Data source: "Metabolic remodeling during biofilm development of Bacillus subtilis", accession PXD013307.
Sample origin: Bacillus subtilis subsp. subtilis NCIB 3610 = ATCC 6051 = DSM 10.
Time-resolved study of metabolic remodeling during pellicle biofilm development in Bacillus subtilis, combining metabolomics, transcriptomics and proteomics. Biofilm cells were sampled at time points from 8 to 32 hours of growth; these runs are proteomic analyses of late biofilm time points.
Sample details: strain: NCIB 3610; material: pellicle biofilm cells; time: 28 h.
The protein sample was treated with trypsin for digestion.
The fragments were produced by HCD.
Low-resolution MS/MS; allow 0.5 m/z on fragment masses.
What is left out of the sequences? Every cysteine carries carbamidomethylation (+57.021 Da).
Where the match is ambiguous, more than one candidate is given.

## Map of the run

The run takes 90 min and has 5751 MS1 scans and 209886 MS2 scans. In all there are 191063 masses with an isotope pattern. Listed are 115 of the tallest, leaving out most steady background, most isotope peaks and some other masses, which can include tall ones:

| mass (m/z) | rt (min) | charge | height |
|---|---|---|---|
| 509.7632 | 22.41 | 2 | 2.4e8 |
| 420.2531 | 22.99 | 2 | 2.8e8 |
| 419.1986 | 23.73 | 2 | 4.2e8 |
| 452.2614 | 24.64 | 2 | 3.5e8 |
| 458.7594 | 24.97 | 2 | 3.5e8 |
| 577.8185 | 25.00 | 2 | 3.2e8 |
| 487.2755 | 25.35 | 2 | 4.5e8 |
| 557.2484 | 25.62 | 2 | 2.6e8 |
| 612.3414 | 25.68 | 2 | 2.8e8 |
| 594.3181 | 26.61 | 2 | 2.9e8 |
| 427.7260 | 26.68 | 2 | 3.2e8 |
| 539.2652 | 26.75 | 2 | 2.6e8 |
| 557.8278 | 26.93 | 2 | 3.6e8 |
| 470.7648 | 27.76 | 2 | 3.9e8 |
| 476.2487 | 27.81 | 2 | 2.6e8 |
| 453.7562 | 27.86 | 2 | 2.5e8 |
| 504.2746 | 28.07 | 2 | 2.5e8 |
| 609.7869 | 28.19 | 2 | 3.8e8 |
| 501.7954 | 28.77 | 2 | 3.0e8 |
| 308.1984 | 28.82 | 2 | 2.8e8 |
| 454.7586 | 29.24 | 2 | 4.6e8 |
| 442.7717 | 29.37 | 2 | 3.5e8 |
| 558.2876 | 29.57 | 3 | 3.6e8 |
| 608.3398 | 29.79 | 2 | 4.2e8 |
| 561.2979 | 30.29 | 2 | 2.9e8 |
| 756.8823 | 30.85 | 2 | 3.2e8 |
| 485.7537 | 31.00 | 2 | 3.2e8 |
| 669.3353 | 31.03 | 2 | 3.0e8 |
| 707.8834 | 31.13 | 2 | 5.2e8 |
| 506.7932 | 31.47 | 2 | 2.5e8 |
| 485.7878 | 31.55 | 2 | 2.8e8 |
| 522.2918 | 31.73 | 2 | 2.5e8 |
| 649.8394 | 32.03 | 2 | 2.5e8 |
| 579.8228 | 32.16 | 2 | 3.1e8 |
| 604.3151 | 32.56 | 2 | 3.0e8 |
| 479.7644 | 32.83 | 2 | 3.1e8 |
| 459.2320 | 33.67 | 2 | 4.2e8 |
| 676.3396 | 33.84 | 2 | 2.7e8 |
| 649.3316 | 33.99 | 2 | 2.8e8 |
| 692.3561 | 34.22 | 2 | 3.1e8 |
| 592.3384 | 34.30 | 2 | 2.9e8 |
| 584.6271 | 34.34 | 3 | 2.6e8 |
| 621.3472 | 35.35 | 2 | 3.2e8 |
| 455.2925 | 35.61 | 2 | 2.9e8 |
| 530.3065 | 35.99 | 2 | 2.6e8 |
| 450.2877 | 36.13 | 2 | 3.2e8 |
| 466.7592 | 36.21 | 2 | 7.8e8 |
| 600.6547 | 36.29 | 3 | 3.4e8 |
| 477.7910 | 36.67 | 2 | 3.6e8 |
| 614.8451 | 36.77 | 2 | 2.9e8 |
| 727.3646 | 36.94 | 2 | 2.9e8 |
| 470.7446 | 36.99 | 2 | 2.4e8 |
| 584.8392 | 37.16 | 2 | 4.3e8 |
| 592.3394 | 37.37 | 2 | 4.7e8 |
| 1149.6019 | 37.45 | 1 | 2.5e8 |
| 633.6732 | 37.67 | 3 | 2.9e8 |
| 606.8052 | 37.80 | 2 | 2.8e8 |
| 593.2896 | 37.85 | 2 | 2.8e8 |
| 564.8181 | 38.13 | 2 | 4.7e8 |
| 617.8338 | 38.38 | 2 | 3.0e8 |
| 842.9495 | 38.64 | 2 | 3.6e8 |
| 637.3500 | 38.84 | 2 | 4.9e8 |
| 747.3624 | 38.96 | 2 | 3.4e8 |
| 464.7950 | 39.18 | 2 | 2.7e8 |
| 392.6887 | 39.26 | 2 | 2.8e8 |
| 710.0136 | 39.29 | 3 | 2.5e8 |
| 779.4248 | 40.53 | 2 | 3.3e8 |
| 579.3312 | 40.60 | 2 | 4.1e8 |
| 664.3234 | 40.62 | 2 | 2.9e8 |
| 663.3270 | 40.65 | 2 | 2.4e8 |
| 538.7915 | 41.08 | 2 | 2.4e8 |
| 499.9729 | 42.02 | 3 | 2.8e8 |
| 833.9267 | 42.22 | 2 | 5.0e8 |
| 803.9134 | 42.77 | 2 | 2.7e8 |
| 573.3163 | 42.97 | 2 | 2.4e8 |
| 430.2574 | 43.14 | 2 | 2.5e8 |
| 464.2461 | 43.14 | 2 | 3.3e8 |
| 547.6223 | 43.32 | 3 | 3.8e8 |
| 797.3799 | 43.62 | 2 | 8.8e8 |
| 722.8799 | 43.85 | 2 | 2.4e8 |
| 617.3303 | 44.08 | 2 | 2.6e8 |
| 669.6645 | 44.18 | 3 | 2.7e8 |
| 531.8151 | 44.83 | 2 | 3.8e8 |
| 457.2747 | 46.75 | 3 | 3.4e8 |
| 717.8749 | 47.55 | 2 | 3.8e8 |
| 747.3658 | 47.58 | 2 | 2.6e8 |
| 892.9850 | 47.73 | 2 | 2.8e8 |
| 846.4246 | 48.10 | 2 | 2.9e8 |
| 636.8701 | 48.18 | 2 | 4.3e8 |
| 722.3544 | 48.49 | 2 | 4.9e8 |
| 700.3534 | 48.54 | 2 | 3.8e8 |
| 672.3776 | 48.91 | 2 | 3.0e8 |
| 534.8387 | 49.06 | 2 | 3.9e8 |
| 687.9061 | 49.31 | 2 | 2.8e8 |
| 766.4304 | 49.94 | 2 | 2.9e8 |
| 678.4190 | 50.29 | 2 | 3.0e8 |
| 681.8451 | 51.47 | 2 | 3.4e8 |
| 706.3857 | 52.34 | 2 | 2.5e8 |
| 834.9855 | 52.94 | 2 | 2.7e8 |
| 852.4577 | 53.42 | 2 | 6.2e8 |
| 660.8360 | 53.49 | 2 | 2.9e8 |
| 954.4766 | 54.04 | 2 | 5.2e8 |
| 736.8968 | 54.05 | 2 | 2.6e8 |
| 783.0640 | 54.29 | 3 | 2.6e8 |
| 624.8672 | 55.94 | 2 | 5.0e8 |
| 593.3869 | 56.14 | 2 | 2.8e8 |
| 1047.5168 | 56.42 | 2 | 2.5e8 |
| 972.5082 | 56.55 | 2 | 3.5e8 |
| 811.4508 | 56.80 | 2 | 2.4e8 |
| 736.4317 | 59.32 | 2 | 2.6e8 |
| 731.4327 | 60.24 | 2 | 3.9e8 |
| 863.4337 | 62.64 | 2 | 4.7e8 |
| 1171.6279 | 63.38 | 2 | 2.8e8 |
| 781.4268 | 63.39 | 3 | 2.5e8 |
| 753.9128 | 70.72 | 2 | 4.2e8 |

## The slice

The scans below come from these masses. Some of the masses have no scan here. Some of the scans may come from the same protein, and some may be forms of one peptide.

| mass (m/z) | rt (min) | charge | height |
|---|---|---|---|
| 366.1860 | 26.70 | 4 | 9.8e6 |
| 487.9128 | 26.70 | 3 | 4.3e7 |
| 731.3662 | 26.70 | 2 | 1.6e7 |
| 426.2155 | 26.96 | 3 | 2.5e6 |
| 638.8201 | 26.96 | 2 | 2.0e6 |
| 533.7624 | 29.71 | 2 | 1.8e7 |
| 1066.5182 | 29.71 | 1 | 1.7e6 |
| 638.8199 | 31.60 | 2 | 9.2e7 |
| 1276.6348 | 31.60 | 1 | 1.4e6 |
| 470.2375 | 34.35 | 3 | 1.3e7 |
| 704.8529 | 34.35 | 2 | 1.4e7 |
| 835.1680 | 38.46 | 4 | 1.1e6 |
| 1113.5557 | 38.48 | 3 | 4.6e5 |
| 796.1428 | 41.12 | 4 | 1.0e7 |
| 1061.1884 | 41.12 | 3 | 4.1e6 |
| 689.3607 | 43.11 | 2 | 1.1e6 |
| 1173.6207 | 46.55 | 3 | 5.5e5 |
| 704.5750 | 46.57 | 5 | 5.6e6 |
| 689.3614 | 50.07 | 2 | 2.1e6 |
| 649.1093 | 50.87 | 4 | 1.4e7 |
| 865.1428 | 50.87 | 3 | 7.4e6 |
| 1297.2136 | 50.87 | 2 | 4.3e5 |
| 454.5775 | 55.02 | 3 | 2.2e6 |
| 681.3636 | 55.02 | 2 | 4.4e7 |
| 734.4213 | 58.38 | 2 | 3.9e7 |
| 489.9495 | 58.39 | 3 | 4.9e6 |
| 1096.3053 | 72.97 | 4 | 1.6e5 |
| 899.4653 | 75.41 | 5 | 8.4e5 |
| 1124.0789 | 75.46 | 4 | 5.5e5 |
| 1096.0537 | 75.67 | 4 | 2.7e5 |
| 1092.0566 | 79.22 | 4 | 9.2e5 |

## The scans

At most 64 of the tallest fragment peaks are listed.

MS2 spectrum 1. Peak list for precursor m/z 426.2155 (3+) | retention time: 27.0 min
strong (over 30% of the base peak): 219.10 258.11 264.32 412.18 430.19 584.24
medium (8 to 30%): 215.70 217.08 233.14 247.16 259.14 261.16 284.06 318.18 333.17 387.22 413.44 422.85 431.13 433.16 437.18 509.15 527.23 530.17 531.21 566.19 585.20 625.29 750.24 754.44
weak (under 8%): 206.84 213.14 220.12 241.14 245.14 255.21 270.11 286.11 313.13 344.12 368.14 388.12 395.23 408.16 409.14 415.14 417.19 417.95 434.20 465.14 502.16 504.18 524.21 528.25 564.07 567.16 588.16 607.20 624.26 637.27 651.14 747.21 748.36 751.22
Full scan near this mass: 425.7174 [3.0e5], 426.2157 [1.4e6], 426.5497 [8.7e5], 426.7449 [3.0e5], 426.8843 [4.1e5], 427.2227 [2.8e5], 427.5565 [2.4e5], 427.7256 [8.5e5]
Best candidate: FVADPYGPPGTR (0.99)
Ion assignments:
  333.17 y3 +GTR
  430.19 y4 +P
  215.70 y4^2
  527.23 y5 +P
  264.32 y5^2
  584.24 y6 +G
  422.85 y8^2 +PY
  247.16 b2 +FV
  318.18 b3 +A
  433.16 b4 +D
  530.17 b5 +P
  750.24 b7 +YG
  258.11 y2-H2O
  412.18 y4-H2O
  219.10 a2
  431.13 y4 iso1
  434.20 b4 iso1
  528.25 y5 iso1
  531.21 b5 iso1
  585.20 y6 iso1
  751.22 b7 iso1

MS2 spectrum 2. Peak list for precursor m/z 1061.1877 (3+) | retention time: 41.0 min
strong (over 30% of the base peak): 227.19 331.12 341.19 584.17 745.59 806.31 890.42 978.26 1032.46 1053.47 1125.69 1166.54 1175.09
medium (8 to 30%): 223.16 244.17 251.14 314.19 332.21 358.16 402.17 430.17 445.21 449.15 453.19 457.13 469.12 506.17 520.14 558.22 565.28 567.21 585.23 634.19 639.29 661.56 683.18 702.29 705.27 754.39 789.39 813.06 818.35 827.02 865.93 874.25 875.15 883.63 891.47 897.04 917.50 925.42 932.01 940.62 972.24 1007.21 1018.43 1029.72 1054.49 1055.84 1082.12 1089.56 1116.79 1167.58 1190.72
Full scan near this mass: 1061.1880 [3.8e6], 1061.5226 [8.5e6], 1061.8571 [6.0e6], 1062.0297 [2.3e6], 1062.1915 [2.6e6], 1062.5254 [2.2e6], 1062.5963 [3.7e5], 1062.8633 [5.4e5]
Best candidate: YSPENQDVSVSLDHPAYIIYTSGSTGRPK (0.99)
Ion assignments:
  244.17 y2 +PK
  457.13 y4 +GR
  558.22 y5 +T
  702.29 y7 +GS
  789.39 y8 +S
  890.42 y9 +T
  1053.47 y10 +Y
  1166.54 y11 +I
  932.01 y17^2
  1032.46 y19^2 +SL
  1175.09 y22^2 +VSV
  251.14 b2 +YS
  449.15 a4
  806.31 y15^2 or a7
  891.47 y9 iso1
  1054.49 y10 iso1
  1167.58 y11 iso1

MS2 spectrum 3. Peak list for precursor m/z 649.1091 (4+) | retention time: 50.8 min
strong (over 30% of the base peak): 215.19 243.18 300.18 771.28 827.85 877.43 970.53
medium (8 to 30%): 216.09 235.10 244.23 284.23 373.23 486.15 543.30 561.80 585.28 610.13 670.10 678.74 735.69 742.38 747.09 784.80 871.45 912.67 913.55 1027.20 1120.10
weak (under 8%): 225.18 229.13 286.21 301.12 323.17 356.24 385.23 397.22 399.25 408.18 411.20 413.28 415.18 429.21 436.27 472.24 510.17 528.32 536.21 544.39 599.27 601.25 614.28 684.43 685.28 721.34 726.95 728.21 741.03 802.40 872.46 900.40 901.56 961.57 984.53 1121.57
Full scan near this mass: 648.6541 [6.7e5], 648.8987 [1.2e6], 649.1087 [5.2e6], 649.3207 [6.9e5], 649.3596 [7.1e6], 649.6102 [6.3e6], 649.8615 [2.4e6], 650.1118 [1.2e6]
Best candidate: IELGEIDAVLANHPHIEQAAVVVR (0.99)
Ion assignments:
  373.23 y3 +VVR
  472.24 y4 +V
  543.30 y5 +A
  614.28 y6 +A
  742.38 y7 +Q
  871.45 y8 +E
  436.27 y8^2
  984.53 y9 +I
  1121.57 y10 +H
  561.80 y10^2
  771.28 y14^2
  877.43 y16^2 +VL
  585.28 y16^3
  912.67 y17^2 +A
  1120.10 y21^2
  747.09 y21^3
  243.18 b2 +IE
  413.28 b4 +LG
  225.18 b2-H2O
  215.19 a2
  385.23 a4
  827.85 y15^2 or y23^3
  544.39 y5 iso1
  872.46 y8 iso1

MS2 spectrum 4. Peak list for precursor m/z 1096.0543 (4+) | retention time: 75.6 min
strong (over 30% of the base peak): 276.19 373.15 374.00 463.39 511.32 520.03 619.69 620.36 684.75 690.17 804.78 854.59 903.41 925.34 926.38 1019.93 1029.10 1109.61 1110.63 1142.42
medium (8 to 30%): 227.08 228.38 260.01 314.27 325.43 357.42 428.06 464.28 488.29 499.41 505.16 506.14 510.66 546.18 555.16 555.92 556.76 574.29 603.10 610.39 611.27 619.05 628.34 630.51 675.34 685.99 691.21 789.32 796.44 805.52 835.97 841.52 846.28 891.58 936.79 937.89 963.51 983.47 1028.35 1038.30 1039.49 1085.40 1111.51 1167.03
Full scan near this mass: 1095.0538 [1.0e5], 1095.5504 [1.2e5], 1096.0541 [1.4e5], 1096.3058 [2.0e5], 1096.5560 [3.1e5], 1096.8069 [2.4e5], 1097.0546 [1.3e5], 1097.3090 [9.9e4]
Best candidate: ETIREPQALAQMIENFDINIM[+15.9949]QATPTLWHALVTSEPEK (0.65); alternatively ETIREPQALAQM[+15.9949]IENFDINIMQATPTLWHALVTSEPEK (0.25)
These differ only in where the modification sits.
Ion assignments (top candidate):
  276.19 y2 +EK
  373.15 y3 +P
  690.17 y6 +TSE
  789.32 y7 +V
  1110.63 y10 +HAL
  854.59 b7
  428.06 b7^2
  925.34 b8 +A
  463.39 b8^2
  520.03 b9^2 +L
  1109.61 b10 +A
  619.69 b11^2 +Q
  684.75 b12^2 +M
  936.79 b16^2
  926.38 b8 iso1
  1111.51 y10 iso1

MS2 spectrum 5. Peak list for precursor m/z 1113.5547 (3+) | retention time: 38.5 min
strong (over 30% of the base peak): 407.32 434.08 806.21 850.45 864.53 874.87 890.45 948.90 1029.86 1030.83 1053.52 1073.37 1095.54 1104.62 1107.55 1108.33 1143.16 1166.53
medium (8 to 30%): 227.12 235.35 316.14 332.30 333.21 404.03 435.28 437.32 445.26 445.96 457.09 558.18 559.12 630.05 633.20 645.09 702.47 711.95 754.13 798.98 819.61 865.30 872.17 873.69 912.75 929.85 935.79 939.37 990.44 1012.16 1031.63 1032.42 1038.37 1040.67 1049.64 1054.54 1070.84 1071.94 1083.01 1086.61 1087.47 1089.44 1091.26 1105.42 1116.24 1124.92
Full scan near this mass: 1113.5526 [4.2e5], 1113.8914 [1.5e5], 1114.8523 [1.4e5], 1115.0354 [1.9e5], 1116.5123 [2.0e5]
Best candidate: RYSPENQDVSVSLDHPAYIIYTSGSTGRPK isolated at M+1 (0.99)
Ion assignments:
  457.09 y4
  558.18 y5 +T
  702.47 y7 +GS
  890.45 y9 +TS
  445.96 y9^2
  1053.52 y10 +Y
  1166.53 y11 +I
  806.21 y15^2
  874.87 y16^2 +H
  1124.92 y21^2
  407.32 b3 +RYS
  633.20 b5 +PE
  990.44 b8 +NQD
  1089.44 b9 +V
  864.53 b15^2
  948.90 b17^2 +PA
  1029.86 b18^2 +Y
  1086.61 b19^2 +I
  1143.16 b20^2 +I
  850.45 b22^3 +YT
  227.12 y2-NH3
  1032.42 y19^2 or b28^3
  1107.55 p-H2O^3
  1054.54 y10 iso1

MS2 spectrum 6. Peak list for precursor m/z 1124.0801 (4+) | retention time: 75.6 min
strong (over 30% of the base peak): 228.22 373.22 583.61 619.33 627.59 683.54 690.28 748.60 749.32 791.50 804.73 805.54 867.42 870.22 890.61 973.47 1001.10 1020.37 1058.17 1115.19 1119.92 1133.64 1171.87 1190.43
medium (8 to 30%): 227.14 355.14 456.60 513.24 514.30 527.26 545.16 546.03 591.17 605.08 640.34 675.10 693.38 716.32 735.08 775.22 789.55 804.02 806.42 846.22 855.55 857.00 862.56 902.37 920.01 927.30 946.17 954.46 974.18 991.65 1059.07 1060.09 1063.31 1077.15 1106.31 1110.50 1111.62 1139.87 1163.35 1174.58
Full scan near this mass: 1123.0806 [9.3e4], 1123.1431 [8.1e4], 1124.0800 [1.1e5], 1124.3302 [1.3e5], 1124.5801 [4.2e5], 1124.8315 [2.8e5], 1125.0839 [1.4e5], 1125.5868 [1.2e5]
Best candidate: KETIREPQALAQMIENFDINIMQATPTLWHALVTSEPEK (0.99)
Ion assignments:
  373.22 y3 +PEK
  690.28 y6 +TSE
  789.55 y7 +V
  902.37 y8 +L
  973.47 y9 +A
  1110.50 y10 +H
  890.61 y16^2
  1133.64 y20^2
  1190.43 y21^2 +I
  527.26 b9^2
  619.33 b11^2 +LA
  683.54 b12^2 +Q
  805.54 b14^2 +MI
  870.22 b15^2 +E
  927.30 b16^2 +N
  1058.17 b18^2 +FD
  1171.87 b20^2 +IN
  1174.58 b30^3
  355.14 y3-H2O
  954.46 y17^2 or a8
  1119.92 p-H2O^4

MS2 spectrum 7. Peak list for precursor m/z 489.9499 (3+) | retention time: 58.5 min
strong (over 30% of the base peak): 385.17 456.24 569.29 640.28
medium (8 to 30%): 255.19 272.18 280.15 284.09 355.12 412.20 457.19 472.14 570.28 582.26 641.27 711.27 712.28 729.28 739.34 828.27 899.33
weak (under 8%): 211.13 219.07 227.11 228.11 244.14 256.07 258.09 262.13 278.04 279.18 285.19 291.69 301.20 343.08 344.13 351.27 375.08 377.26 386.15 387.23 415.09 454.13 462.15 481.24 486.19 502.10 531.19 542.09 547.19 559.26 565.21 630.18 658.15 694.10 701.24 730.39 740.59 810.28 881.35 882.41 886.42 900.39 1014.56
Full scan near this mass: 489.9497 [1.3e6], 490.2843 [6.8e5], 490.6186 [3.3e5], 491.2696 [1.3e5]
Best candidate: GIGPEQFVALALPR (0.99)
Ion assignments:
  272.18 y2 +PR
  385.17 y3 +L
  456.24 y4 +A
  569.29 y5 +L
  640.28 y6 +A
  739.34 y7 +V
  886.42 y8 +F
  1014.56 y9 +Q
  454.13 b5
  582.26 b6 +Q
  729.28 b7 +F
  828.27 b8 +V
  899.33 b9 +A
  255.19 y2-NH3
  565.21 b6-NH3
  711.27 b7-H2O
  386.15 y3 iso1
  457.19 y4 iso1
  570.28 y5 iso1
  641.27 y6 iso1
  730.39 b7 iso1
  900.39 b9 iso1

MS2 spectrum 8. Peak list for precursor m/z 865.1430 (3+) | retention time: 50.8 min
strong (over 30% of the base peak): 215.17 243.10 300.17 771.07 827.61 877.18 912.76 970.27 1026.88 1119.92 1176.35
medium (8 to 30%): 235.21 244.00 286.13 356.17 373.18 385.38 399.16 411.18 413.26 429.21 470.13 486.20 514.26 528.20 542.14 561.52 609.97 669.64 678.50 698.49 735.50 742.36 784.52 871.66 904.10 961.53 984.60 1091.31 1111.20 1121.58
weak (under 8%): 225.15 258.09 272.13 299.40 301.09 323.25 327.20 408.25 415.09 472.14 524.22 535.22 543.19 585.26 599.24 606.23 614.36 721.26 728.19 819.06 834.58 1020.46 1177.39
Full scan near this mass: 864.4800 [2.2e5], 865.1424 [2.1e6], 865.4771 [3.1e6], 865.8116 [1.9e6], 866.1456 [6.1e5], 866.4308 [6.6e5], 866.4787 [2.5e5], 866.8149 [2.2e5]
Same neutral mass as scan 3, in a different charge state and at about the same time. The peaks in common include that scan's y6, y9, y10, y10^2, y14^2, y16^2, y17^2 and y21^2.
Best candidate: IELGEIDAVLANHPHIEQAAVVVR (0.99)
Ion assignments:
  373.18 y3 +VVR
  614.36 y6 +AAV
  984.60 y9 +IEQ
  1121.58 y10 +H
  561.52 y10^2
  609.97 y11^2 +P
  678.50 y12^2 +H
  735.50 y13^2 +N
  771.07 y14^2 +A
  827.61 y15^2 +L
  877.18 y16^2 +V
  912.76 y17^2 +A
  970.27 y18^2 +D
  1026.88 y19^2 +I
  1091.31 y20^2 +E
  1119.92 y21^2 +G
  1176.35 y22^2 +L
  784.52 y22^3
  243.10 b2 +IE
  356.17 b3 +L
  413.26 b4 +G
  542.14 b5 +E
  1111.20 b21^2
  225.15 b2-H2O
  524.22 b5-H2O
  215.17 a2
  514.26 a5 or y14^3
  742.36 y7 or a7

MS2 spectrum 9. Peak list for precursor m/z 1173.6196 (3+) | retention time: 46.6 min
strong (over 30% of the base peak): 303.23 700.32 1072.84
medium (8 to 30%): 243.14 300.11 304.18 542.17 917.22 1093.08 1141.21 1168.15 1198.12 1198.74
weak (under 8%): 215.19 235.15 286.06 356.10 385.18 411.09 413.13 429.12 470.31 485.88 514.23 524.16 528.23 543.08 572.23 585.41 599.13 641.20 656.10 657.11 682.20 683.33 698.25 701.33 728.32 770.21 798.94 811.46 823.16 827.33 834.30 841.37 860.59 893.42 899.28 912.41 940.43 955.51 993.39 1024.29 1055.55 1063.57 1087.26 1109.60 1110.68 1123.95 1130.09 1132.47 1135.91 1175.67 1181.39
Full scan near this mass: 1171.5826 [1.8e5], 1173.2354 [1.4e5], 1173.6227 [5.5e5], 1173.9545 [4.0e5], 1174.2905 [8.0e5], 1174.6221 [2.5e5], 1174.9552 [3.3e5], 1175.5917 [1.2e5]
Relative to scan 8, this peptide measures about 925.43 Da heavier. Shared peaks include scan 8's b2, b3, b4 and b5. Shifted by that mass, divided by the ion's charge: scan 8's y12^2 to 1141.21 (y20^2 here), y13^2 to 1198.12 (y21^2 here), y22^3 to 1093.08 (y30^3 here).
Best candidate: IELGEIDAVLANHPHIEQAAVVVREDQPGDKR (0.99)
Ion assignments:
  303.23 y2 +KR
  572.23 y5 +PGD
  700.32 y6 +Q
  1141.21 y20^2
  1198.12 y21^2 +N
  1093.08 y30^3
  243.14 b2 +IE
  356.10 b3 +L
  413.13 b4 +G
  542.17 b5 +E
  841.37 b8 +IDA
  940.43 b9 +V
  524.16 b5-H2O
  514.23 a5
  917.22 y25^3 or b17-H2O^2
  1072.84 y19^2 or b30^3
  543.08 b5 iso1
  701.33 y6 iso1

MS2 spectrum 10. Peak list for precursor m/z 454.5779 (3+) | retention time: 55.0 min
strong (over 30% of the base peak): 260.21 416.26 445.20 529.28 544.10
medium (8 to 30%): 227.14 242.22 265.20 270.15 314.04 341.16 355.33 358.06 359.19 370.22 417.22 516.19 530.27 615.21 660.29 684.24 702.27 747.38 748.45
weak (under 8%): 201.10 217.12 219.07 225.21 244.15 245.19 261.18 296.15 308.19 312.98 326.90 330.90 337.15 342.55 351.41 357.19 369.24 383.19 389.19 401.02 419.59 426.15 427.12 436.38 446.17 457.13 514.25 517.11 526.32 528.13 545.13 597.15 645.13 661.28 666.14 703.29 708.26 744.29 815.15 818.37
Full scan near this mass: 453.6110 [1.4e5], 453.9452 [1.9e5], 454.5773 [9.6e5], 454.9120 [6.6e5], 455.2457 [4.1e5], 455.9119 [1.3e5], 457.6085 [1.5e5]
Best candidate: SPEMVASMLGVLK (0.99)
Ion assignments:
  260.21 y2 +LK
  359.19 y3 +V
  416.26 y4 +G
  529.28 y5 +L
  265.20 y5^2
  660.29 y6 +M
  747.38 y7 +S
  818.37 y8 +A
  314.04 b3 +SPE
  445.20 b4 +M
  544.10 b5 +V
  615.21 b6 +A
  702.27 b7 +S
  242.22 y2-H2O
  341.16 y3-H2O
  684.24 b7-H2O
  446.17 b4 iso1
  530.27 y5 iso1
  545.13 b5 iso1
  661.28 y6 iso1
  703.29 b7 iso1
  748.45 y7 iso1

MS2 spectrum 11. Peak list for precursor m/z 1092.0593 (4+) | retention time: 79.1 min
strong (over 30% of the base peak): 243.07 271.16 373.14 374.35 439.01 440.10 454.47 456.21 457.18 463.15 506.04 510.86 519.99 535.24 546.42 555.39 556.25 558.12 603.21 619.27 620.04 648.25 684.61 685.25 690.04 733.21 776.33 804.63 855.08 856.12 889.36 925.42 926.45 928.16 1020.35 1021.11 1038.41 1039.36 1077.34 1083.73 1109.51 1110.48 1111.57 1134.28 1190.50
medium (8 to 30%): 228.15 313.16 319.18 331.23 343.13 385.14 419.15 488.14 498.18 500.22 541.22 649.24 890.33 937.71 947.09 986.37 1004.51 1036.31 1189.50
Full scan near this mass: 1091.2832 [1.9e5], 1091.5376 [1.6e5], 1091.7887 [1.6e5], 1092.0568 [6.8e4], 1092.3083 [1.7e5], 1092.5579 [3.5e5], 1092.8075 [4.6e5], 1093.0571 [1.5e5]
Relative to scan 6, this peptide measures about 128.08 Da lighter. Recurring here: that scan's y3, y10 and y21^2. Shifted by that mass, divided by the ion's charge: scan 6's b9^2 to 463.15 (b8^2 here), b11^2 to 555.39 (b10^2 here), b12^2 to 619.27 (b11^2 here).
Best candidate: ETIREPQALAQMIENFDINIMQATPTLWHALVTSEPEK (0.90)
Ion assignments:
  373.14 y3 +PEK
  1110.48 y10
  1190.50 y21^2
  500.22 b4
  925.42 b8
  463.15 b8^2
  1038.41 b9 +L
  1109.51 b10 +A
  555.39 b10^2
  619.27 b11^2 +Q
  926.45 b8 iso1
  1039.36 b9 iso1
  1111.57 y10 iso1

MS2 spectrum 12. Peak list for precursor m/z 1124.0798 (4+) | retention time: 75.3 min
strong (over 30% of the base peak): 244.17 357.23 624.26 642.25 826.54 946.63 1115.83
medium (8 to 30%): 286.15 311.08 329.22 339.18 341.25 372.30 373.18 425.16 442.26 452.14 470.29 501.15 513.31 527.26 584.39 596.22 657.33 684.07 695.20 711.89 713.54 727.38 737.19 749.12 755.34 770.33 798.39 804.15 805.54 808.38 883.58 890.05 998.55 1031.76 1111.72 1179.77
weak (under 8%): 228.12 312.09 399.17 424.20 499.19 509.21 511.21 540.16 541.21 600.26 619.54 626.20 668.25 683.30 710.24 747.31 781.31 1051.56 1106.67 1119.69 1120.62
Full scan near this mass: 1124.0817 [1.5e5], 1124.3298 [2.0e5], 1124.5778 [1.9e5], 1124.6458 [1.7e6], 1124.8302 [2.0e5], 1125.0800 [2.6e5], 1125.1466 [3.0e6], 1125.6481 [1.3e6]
Best candidate: KETIREPQALAQMIENFDINIMQATPTLWHALVTSEPEK (0.45); alternatively something unlisted (0.55)
Ion assignments:
  527.26 b9^2
  619.54 b11^2 +LA
  683.30 b12^2 +Q
  749.12 b13^2 +M
  805.54 b14^2 +I
  341.25 b3-H2O
  1119.69 p-H2O^4

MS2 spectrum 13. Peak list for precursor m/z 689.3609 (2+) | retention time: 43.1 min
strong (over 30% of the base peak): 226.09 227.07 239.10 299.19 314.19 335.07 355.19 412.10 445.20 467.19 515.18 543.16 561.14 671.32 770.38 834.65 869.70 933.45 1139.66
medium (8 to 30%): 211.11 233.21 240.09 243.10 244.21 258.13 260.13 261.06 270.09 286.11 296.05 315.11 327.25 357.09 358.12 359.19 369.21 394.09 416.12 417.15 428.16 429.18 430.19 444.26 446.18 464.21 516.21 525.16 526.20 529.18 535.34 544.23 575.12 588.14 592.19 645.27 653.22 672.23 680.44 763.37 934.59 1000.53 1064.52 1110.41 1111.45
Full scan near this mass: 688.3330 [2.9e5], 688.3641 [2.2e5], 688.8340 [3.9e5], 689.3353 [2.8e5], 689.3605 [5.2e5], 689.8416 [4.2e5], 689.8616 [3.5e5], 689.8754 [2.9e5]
Compared with scan 10, this peptide measures about 16.00 Da heavier. The peaks in common include that scan's b3, b4, y2, y4 and y5. Shifted by that mass: that scan's y7 to 763.37, y8 to 834.65.
Best candidate: SPEMVASM[+15.9949]LGVLK (0.99)
Ion assignments:
  260.13 y2 +LK
  416.12 y4 +GV
  529.18 y5 +L
  763.37 y7 +SM[+15.9949]
  834.65 y8 +A
  933.45 y9 +V
  467.19 y9^2
  1064.52 y10 +M
  314.19 b3 +SPE
  445.20 b4 +M
  243.10 y2-NH3
  296.05 b3-H2O
  286.11 a3
  417.15 a4
  680.44 p-H2O^2
  934.59 y9 iso1

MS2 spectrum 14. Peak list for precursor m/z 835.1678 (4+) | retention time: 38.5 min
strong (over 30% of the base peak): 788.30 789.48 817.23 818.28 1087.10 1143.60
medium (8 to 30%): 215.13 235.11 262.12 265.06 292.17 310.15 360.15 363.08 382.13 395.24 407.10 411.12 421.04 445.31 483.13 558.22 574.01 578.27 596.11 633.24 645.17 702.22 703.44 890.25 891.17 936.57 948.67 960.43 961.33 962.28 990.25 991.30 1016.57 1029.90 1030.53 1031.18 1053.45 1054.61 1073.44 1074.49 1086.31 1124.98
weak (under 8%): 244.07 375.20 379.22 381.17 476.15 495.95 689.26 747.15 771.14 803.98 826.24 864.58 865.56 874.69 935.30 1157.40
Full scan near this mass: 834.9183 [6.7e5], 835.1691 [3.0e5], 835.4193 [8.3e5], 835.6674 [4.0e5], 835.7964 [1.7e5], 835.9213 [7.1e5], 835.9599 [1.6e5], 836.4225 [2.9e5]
Relative to scan 2, the neutral mass is about 156.10 Da heavier. Shared peaks include scan 2's y2, y5, y7, y8, y9 and y10. Moved by the same mass: that scan's b2 to 407.10 (b3 here).
Best candidate: RYSPENQDVSVSLDHPAYIIYTSGSTGRPK (0.99)
Ion assignments:
  244.07 y2 +PK
  558.22 y5 +TGR
  645.17 y6 +S
  702.22 y7 +G
  789.48 y8 +S
  395.24 y8^2
  890.25 y9 +T
  1053.45 y10 +Y
  874.69 y16^2
  1124.98 y21^2
  407.10 b3 +RYS
  633.24 b5 +PE
  747.15 b6 +N
  990.25 b8 +QD
  948.67 b17^2
  1029.90 b18^2 +Y
  1086.31 b19^2 +I
  382.13 y3-H2O
  771.14 y8-H2O
  292.17 a2
  379.22 a3
  476.15 a4
  891.17 y9 iso1
  1054.61 y10 iso1

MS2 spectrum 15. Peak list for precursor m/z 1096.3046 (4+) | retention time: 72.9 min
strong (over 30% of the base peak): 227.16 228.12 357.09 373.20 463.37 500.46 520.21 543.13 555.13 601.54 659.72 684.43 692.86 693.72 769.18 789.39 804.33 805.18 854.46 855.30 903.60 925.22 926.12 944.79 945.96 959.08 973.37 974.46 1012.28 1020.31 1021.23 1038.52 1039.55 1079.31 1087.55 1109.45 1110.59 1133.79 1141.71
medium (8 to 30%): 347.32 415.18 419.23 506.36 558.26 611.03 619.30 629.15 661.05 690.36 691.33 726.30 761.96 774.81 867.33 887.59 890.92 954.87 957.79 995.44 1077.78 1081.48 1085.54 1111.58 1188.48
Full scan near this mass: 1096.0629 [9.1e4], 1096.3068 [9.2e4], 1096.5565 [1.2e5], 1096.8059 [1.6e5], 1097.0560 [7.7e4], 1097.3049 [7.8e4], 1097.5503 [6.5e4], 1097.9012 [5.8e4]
Best candidate: ETIREPQALAQM[+15.9949]IENFDINIMQATPTLWHALVTSEPEK isolated at M+1 (0.65); alternatively ETIREPQALAQMIENFDINIM[+15.9949]QATPTLWHALVTSEPEK isolated at M+1 (0.25)
These differ only in where the modification sits.
Ion assignments (top candidate):
  373.20 y3 +PEK
  690.36 y6 +TSE
  789.39 y7 +V
  973.37 y9 +AL
  954.87 y17^2
  1133.79 y20^2 +NIM
  500.46 b4
  629.15 b5 +E
  726.30 b6 +P
  854.46 b7 +Q
  463.37 b8^2 +A
  1038.52 b9 +L
  1109.45 b10 +A
  619.30 b11^2 +Q
  692.86 b12^2 +M[+15.9949]
  1081.48 a10
  974.46 y9 iso1
  1039.55 b9 iso1

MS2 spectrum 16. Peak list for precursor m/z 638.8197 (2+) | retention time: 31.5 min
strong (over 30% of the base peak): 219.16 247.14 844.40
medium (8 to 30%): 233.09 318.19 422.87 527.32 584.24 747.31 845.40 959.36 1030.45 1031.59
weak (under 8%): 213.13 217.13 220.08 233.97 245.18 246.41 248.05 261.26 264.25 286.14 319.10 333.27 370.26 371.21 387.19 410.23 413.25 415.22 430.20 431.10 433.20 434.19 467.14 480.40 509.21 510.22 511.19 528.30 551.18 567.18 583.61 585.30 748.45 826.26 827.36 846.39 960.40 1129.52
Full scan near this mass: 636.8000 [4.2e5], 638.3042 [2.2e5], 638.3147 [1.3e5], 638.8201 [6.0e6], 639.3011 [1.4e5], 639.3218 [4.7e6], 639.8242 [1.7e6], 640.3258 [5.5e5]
The same neutral mass as scan 1, in a different charge state, but 5 min later. Shared peaks include scan 1's b2, b3, b4, y4, y5, y6 and y8^2.
Best candidate: FVADPYGPPGTR (0.99)
Ion assignments:
  430.20 y4
  527.32 y5 +P
  584.24 y6 +G
  747.31 y7 +Y
  844.40 y8 +P
  422.87 y8^2
  959.36 y9 +D
  480.40 y9^2
  1030.45 y10 +A
  247.14 b2 +FV
  318.19 b3 +A
  433.20 b4 +D
  510.22 y5-NH3
  567.18 y6-NH3
  826.26 y8-H2O
  827.36 y8-NH3
  219.16 a2
  431.10 y4 iso1
  434.19 b4 iso1
  511.19 y5-NH3 iso1
  528.30 y5 iso1
  585.30 y6 iso1
  748.45 y7 iso1
  845.40 y8 iso1
  960.40 y9 iso1
  1031.59 y10 iso1

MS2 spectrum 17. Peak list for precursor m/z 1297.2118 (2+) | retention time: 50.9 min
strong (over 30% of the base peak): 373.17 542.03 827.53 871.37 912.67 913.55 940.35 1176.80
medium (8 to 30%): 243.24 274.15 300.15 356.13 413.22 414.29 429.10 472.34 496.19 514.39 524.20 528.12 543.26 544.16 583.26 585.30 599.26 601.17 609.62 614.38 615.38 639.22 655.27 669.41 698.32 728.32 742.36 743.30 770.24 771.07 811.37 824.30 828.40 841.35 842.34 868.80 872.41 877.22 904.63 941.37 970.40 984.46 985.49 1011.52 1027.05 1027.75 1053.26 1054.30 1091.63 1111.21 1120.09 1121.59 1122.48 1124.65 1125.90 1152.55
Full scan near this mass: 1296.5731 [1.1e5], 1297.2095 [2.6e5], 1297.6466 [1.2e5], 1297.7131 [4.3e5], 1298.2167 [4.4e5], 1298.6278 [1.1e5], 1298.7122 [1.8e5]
Same neutral mass as scan 3, at another charge and at about the same time. Recurring here: scan 3's y5, y6, y7, y8, y9, y10, y14^2 and y17^2.
Best candidate: IELGEIDAVLANHPHIEQAAVVVR (0.99)
Ion assignments:
  274.15 y2 +VR
  373.17 y3 +V
  472.34 y4 +V
  543.26 y5 +A
  614.38 y6 +A
  742.36 y7 +Q
  871.37 y8 +E
  984.46 y9 +I
  1121.59 y10 +H
  771.07 y14^2
  827.53 y15^2 +L
  912.67 y17^2 +AV
  356.13 b3 +IEL
  413.22 b4 +G
  542.03 b5 +E
  655.27 b6 +I
  770.24 b7 +D
  841.35 b8 +A
  940.35 b9 +V
  1124.65 b11 +LA
  524.20 b5-H2O
  544.16 y5 iso1
  743.30 y7 iso1
  872.41 y8 iso1
  941.37 b9 iso1

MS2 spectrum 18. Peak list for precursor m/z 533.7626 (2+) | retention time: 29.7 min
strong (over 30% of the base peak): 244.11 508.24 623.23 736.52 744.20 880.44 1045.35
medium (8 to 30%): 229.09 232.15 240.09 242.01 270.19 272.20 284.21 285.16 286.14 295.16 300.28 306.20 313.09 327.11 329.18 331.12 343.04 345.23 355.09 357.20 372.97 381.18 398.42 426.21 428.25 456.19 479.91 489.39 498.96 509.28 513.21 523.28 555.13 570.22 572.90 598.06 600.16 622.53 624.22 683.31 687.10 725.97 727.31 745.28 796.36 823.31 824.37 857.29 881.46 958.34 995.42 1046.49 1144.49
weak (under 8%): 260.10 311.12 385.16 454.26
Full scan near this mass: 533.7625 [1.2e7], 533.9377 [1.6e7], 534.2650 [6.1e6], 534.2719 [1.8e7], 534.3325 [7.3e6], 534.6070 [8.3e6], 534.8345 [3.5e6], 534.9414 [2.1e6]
Best candidate: ADGSLDYIGR (0.99)
Ion assignments:
  232.15 y2 +GR
  345.23 y3 +I
  508.24 y4 +Y
  623.23 y5 +D
  736.52 y6 +L
  823.31 y7 +S
  880.44 y8 +G
  995.42 y9 +D
  244.11 b3 +ADG
  331.12 b4 +S
  313.09 b4-H2O
  426.21 b5-H2O
  509.28 y4 iso1
  624.22 y5 iso1
  824.37 y7 iso1
  881.46 y8 iso1

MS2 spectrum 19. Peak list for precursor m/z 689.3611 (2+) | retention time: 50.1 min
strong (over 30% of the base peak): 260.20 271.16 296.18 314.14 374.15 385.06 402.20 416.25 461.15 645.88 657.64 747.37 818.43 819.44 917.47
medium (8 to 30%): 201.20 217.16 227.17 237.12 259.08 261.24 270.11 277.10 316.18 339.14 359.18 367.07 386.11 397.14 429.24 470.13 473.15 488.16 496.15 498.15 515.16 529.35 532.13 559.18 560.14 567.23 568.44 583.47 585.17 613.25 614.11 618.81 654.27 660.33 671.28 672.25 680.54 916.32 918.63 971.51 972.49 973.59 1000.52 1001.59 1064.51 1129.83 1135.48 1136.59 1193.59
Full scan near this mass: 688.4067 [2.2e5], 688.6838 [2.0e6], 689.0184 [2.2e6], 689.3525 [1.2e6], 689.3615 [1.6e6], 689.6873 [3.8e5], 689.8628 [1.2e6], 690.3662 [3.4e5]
Same precursor as scan 13, but 7 min later. A modification may sit on another residue here, which would move the fragments between the two sites. The peaks in common include scan 13's b3, y2, y4, y5 and y10.
Best candidate: SPEM[+15.9949]VASMLGVLK (0.99)
Ion assignments:
  260.20 y2 +LK
  359.18 y3 +V
  416.25 y4 +G
  529.35 y5 +L
  660.33 y6 +M
  747.37 y7 +S
  374.15 y7^2
  818.43 y8 +A
  917.47 y9 +V
  1064.51 y10 +M[+15.9949]
  1193.59 y11 +E
  645.88 y12^2 +P
  314.14 b3 +SPE
  461.15 b4 +M[+15.9949]
  560.14 b5 +V
  296.18 b3-H2O
  613.25 b6-H2O
  532.13 a5
  680.54 p-H2O^2
  819.44 y8 iso1
  918.63 y9 iso1

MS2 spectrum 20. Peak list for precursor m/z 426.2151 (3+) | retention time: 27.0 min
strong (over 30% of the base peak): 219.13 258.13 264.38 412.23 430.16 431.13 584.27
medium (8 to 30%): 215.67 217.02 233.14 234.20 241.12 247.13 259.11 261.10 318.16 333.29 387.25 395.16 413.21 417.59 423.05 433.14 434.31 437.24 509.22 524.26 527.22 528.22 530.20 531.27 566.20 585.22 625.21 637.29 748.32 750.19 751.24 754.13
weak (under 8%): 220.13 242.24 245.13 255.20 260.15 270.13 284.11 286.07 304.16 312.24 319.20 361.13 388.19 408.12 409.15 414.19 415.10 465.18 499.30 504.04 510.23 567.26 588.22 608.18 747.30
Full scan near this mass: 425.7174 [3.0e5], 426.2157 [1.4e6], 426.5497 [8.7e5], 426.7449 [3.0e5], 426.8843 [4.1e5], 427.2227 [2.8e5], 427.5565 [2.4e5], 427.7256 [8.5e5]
The same precursor as scan 1 and at about the same time. The peaks in common include scan 1's b3, b4, b5, y4, y4^2, y5, y5^2 and y6.
Best candidate: FVADPYGPPGTR (0.99)
Ion assignments:
  430.16 y4
  215.67 y4^2
  527.22 y5 +P
  264.38 y5^2
  584.27 y6 +G
  747.30 y7 +Y
  247.13 b2 +FV
  318.16 b3 +A
  433.14 b4 +D
  530.20 b5 +P
  258.13 y2-H2O
  509.22 y5-H2O
  219.13 a2
  431.13 y4 iso1
  528.22 y5 iso1

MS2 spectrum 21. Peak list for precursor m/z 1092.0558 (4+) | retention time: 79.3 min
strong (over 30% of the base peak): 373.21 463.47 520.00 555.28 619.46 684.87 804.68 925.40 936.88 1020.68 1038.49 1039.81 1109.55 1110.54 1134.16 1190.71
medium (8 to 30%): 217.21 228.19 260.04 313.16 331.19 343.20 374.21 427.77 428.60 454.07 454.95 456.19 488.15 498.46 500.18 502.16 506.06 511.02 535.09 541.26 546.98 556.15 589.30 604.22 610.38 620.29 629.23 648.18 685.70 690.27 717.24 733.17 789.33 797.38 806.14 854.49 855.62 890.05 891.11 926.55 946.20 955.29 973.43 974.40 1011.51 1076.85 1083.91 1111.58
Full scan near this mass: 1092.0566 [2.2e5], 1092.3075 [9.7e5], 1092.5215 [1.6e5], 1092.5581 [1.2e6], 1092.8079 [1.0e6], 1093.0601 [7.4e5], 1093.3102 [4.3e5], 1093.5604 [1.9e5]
The same precursor as scan 11 and at about the same time. Recurring here: that scan's b8, b8^2, b9, b10, b10^2, b11^2, y3 and y10.
Best candidate: ETIREPQALAQMIENFDINIMQATPTLWHALVTSEPEK (0.99)
Ion assignments:
  373.21 y3 +PEK
  502.16 y4 +E
  589.30 y5 +S
  690.27 y6 +T
  789.33 y7 +V
  973.43 y9 +AL
  1110.54 y10 +H
  1076.85 y19^2
  500.18 b4
  629.23 b5 +E
  427.77 b7^2 +PQ
  925.40 b8 +A
  463.47 b8^2
  1038.49 b9 +L
  520.00 b9^2
  1109.55 b10 +A
  555.28 b10^2
  619.46 b11^2 +Q
  684.87 b12^2 +M
  806.14 b14^2 +IE
  936.88 b16^2 +NF
  374.21 y3 iso1
  926.55 b8 iso1
  1111.58 y10 iso1

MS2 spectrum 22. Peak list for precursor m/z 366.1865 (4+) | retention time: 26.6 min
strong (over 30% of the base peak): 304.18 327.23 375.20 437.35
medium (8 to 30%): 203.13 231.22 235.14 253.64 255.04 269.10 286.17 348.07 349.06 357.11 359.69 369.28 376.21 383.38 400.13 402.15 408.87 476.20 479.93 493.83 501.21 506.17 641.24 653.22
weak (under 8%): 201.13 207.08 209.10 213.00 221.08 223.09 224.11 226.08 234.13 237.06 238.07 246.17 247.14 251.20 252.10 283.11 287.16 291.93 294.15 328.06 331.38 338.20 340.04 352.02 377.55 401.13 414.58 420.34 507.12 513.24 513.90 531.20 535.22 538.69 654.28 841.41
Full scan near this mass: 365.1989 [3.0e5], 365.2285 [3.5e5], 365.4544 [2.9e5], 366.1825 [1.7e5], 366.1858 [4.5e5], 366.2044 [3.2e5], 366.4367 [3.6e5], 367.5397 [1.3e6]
Best candidate: GYFHRPDLTAER (0.99)
Ion assignments:
  304.18 y2 +ER
  375.20 y3 +A
  476.20 y4 +T
  221.08 b2 +GY
  437.35 b7^2
  493.83 b8^2 +L
  357.11 y3-H2O
  203.13 b2-H2O
  376.21 y3 iso1

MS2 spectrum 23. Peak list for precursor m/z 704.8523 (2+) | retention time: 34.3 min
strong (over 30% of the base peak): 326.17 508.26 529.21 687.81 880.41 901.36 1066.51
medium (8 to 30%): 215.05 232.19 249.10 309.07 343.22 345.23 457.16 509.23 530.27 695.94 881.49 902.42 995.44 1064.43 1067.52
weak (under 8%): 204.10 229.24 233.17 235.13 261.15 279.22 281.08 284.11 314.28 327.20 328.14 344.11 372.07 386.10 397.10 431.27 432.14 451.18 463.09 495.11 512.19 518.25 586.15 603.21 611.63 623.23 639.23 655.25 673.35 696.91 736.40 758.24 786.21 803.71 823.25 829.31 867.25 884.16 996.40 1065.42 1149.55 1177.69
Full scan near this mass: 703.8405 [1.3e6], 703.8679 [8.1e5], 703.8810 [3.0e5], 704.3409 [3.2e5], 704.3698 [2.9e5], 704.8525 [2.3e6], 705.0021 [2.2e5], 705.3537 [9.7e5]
Compared with scan 18, this peptide measures about 342.18 Da heavier. The peaks in common include that scan's y2, y3, y4, y5, y6, y8 and y9. Moved by the same mass: that scan's b3 to 586.15 (b5 here), b4 to 673.35 (b6 here).
Best candidate: WRADGSLDYIGR (0.99)
Ion assignments:
  232.19 y2 +GR
  345.23 y3 +I
  508.26 y4 +Y
  623.23 y5 +D
  736.40 y6 +L
  880.41 y8 +GS
  995.44 y9 +D
  1066.51 y10 +A
  343.22 b2 +WR
  529.21 b4 +AD
  586.15 b5 +G
  673.35 b6 +S
  901.36 b8 +LD
  1064.43 b9 +Y
  215.05 y2-NH3
  328.14 y3-NH3
  326.17 b2-NH3
  397.10 b3-NH3
  512.19 b4-NH3
  655.25 b6-H2O
  1149.55 a10
  695.94 p-H2O^2
  509.23 y4 iso1
  530.27 b4 iso1
  881.49 y8 iso1
  902.42 b8 iso1
  996.40 y9 iso1
  1065.42 b9 iso1
  1067.52 y10 iso1

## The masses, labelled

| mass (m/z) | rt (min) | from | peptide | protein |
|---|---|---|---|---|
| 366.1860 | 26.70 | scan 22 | GYFHRPDLTAER | dhbF |
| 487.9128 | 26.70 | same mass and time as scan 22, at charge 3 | GYFHRPDLTAER | dhbF |
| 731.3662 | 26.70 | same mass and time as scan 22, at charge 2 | GYFHRPDLTAER | dhbF |
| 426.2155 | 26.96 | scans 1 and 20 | FVADPYGPPGTR | dhbF |
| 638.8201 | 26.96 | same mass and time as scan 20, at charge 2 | FVADPYGPPGTR | dhbF |
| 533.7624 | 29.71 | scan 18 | ADGSLDYIGR | dhbF |
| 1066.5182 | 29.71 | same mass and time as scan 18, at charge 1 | ADGSLDYIGR | dhbF |
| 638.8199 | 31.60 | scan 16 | FVADPYGPPGTR | dhbF |
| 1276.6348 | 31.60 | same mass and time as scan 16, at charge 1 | FVADPYGPPGTR | dhbF |
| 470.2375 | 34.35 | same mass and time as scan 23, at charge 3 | WRADGSLDYIGR | dhbF |
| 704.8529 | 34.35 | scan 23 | WRADGSLDYIGR | dhbF |
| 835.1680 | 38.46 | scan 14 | RYSPENQDVSVSLDHPAYIIYTSGSTGRPK | dhbF |
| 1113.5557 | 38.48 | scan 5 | RYSPENQDVSVSLDHPAYIIYTSGSTGRPK isolated at M+1 | dhbF |
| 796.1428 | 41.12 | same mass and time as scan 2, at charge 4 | YSPENQDVSVSLDHPAYIIYTSGSTGRPK | dhbF |
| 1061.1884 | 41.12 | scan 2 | YSPENQDVSVSLDHPAYIIYTSGSTGRPK | dhbF |
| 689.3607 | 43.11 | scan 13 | SPEMVASM[+15.9949]LGVLK | dhbF |
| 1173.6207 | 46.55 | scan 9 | IELGEIDAVLANHPHIEQAAVVVREDQPGDKR | dhbF |
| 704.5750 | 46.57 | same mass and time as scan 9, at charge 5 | IELGEIDAVLANHPHIEQAAVVVREDQPGDKR | dhbF |
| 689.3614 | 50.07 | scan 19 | SPEM[+15.9949]VASMLGVLK | dhbF |
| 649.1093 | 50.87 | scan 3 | IELGEIDAVLANHPHIEQAAVVVR | dhbF |
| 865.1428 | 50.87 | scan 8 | IELGEIDAVLANHPHIEQAAVVVR | dhbF |
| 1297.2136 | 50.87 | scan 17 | IELGEIDAVLANHPHIEQAAVVVR | dhbF |
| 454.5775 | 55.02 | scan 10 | SPEMVASMLGVLK | dhbF |
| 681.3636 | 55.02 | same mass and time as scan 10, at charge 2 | SPEMVASMLGVLK | dhbF |
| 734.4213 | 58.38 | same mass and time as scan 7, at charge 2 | GIGPEQFVALALPR | dhbF |
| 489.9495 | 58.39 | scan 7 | GIGPEQFVALALPR | dhbF |
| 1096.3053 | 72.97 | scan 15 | ETIREPQALAQM[+15.9949]IENFDINIMQATPTLWHALVTSEPEK isolated at M+1 (site uncertain) | dhbF |
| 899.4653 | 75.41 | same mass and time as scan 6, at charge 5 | KETIREPQALAQMIENFDINIMQATPTLWHALVTSEPEK | dhbF |
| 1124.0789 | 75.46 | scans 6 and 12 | KETIREPQALAQMIENFDINIMQATPTLWHALVTSEPEK | dhbF |
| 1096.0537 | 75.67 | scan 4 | ETIREPQALAQMIENFDINIM[+15.9949]QATPTLWHALVTSEPEK (site uncertain) | dhbF |
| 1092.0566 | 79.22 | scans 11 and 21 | ETIREPQALAQMIENFDINIMQATPTLWHALVTSEPEK | dhbF |

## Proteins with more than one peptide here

- Scans 1, 2, 3, 4, 5, 6, 7, 8, 9, 10, 11, 13, 14, 15, 16, 17, 18, 19, 20, 21, 22 and 23: 12 peptides of Dimodular nonribosomal peptide synthase (dhbF, P45745). These scans cover residues 504-530, 591-620, 678-716, 809-832, 842-853 and 865-896 of its 2378 residues. Scan 12 may belong here too.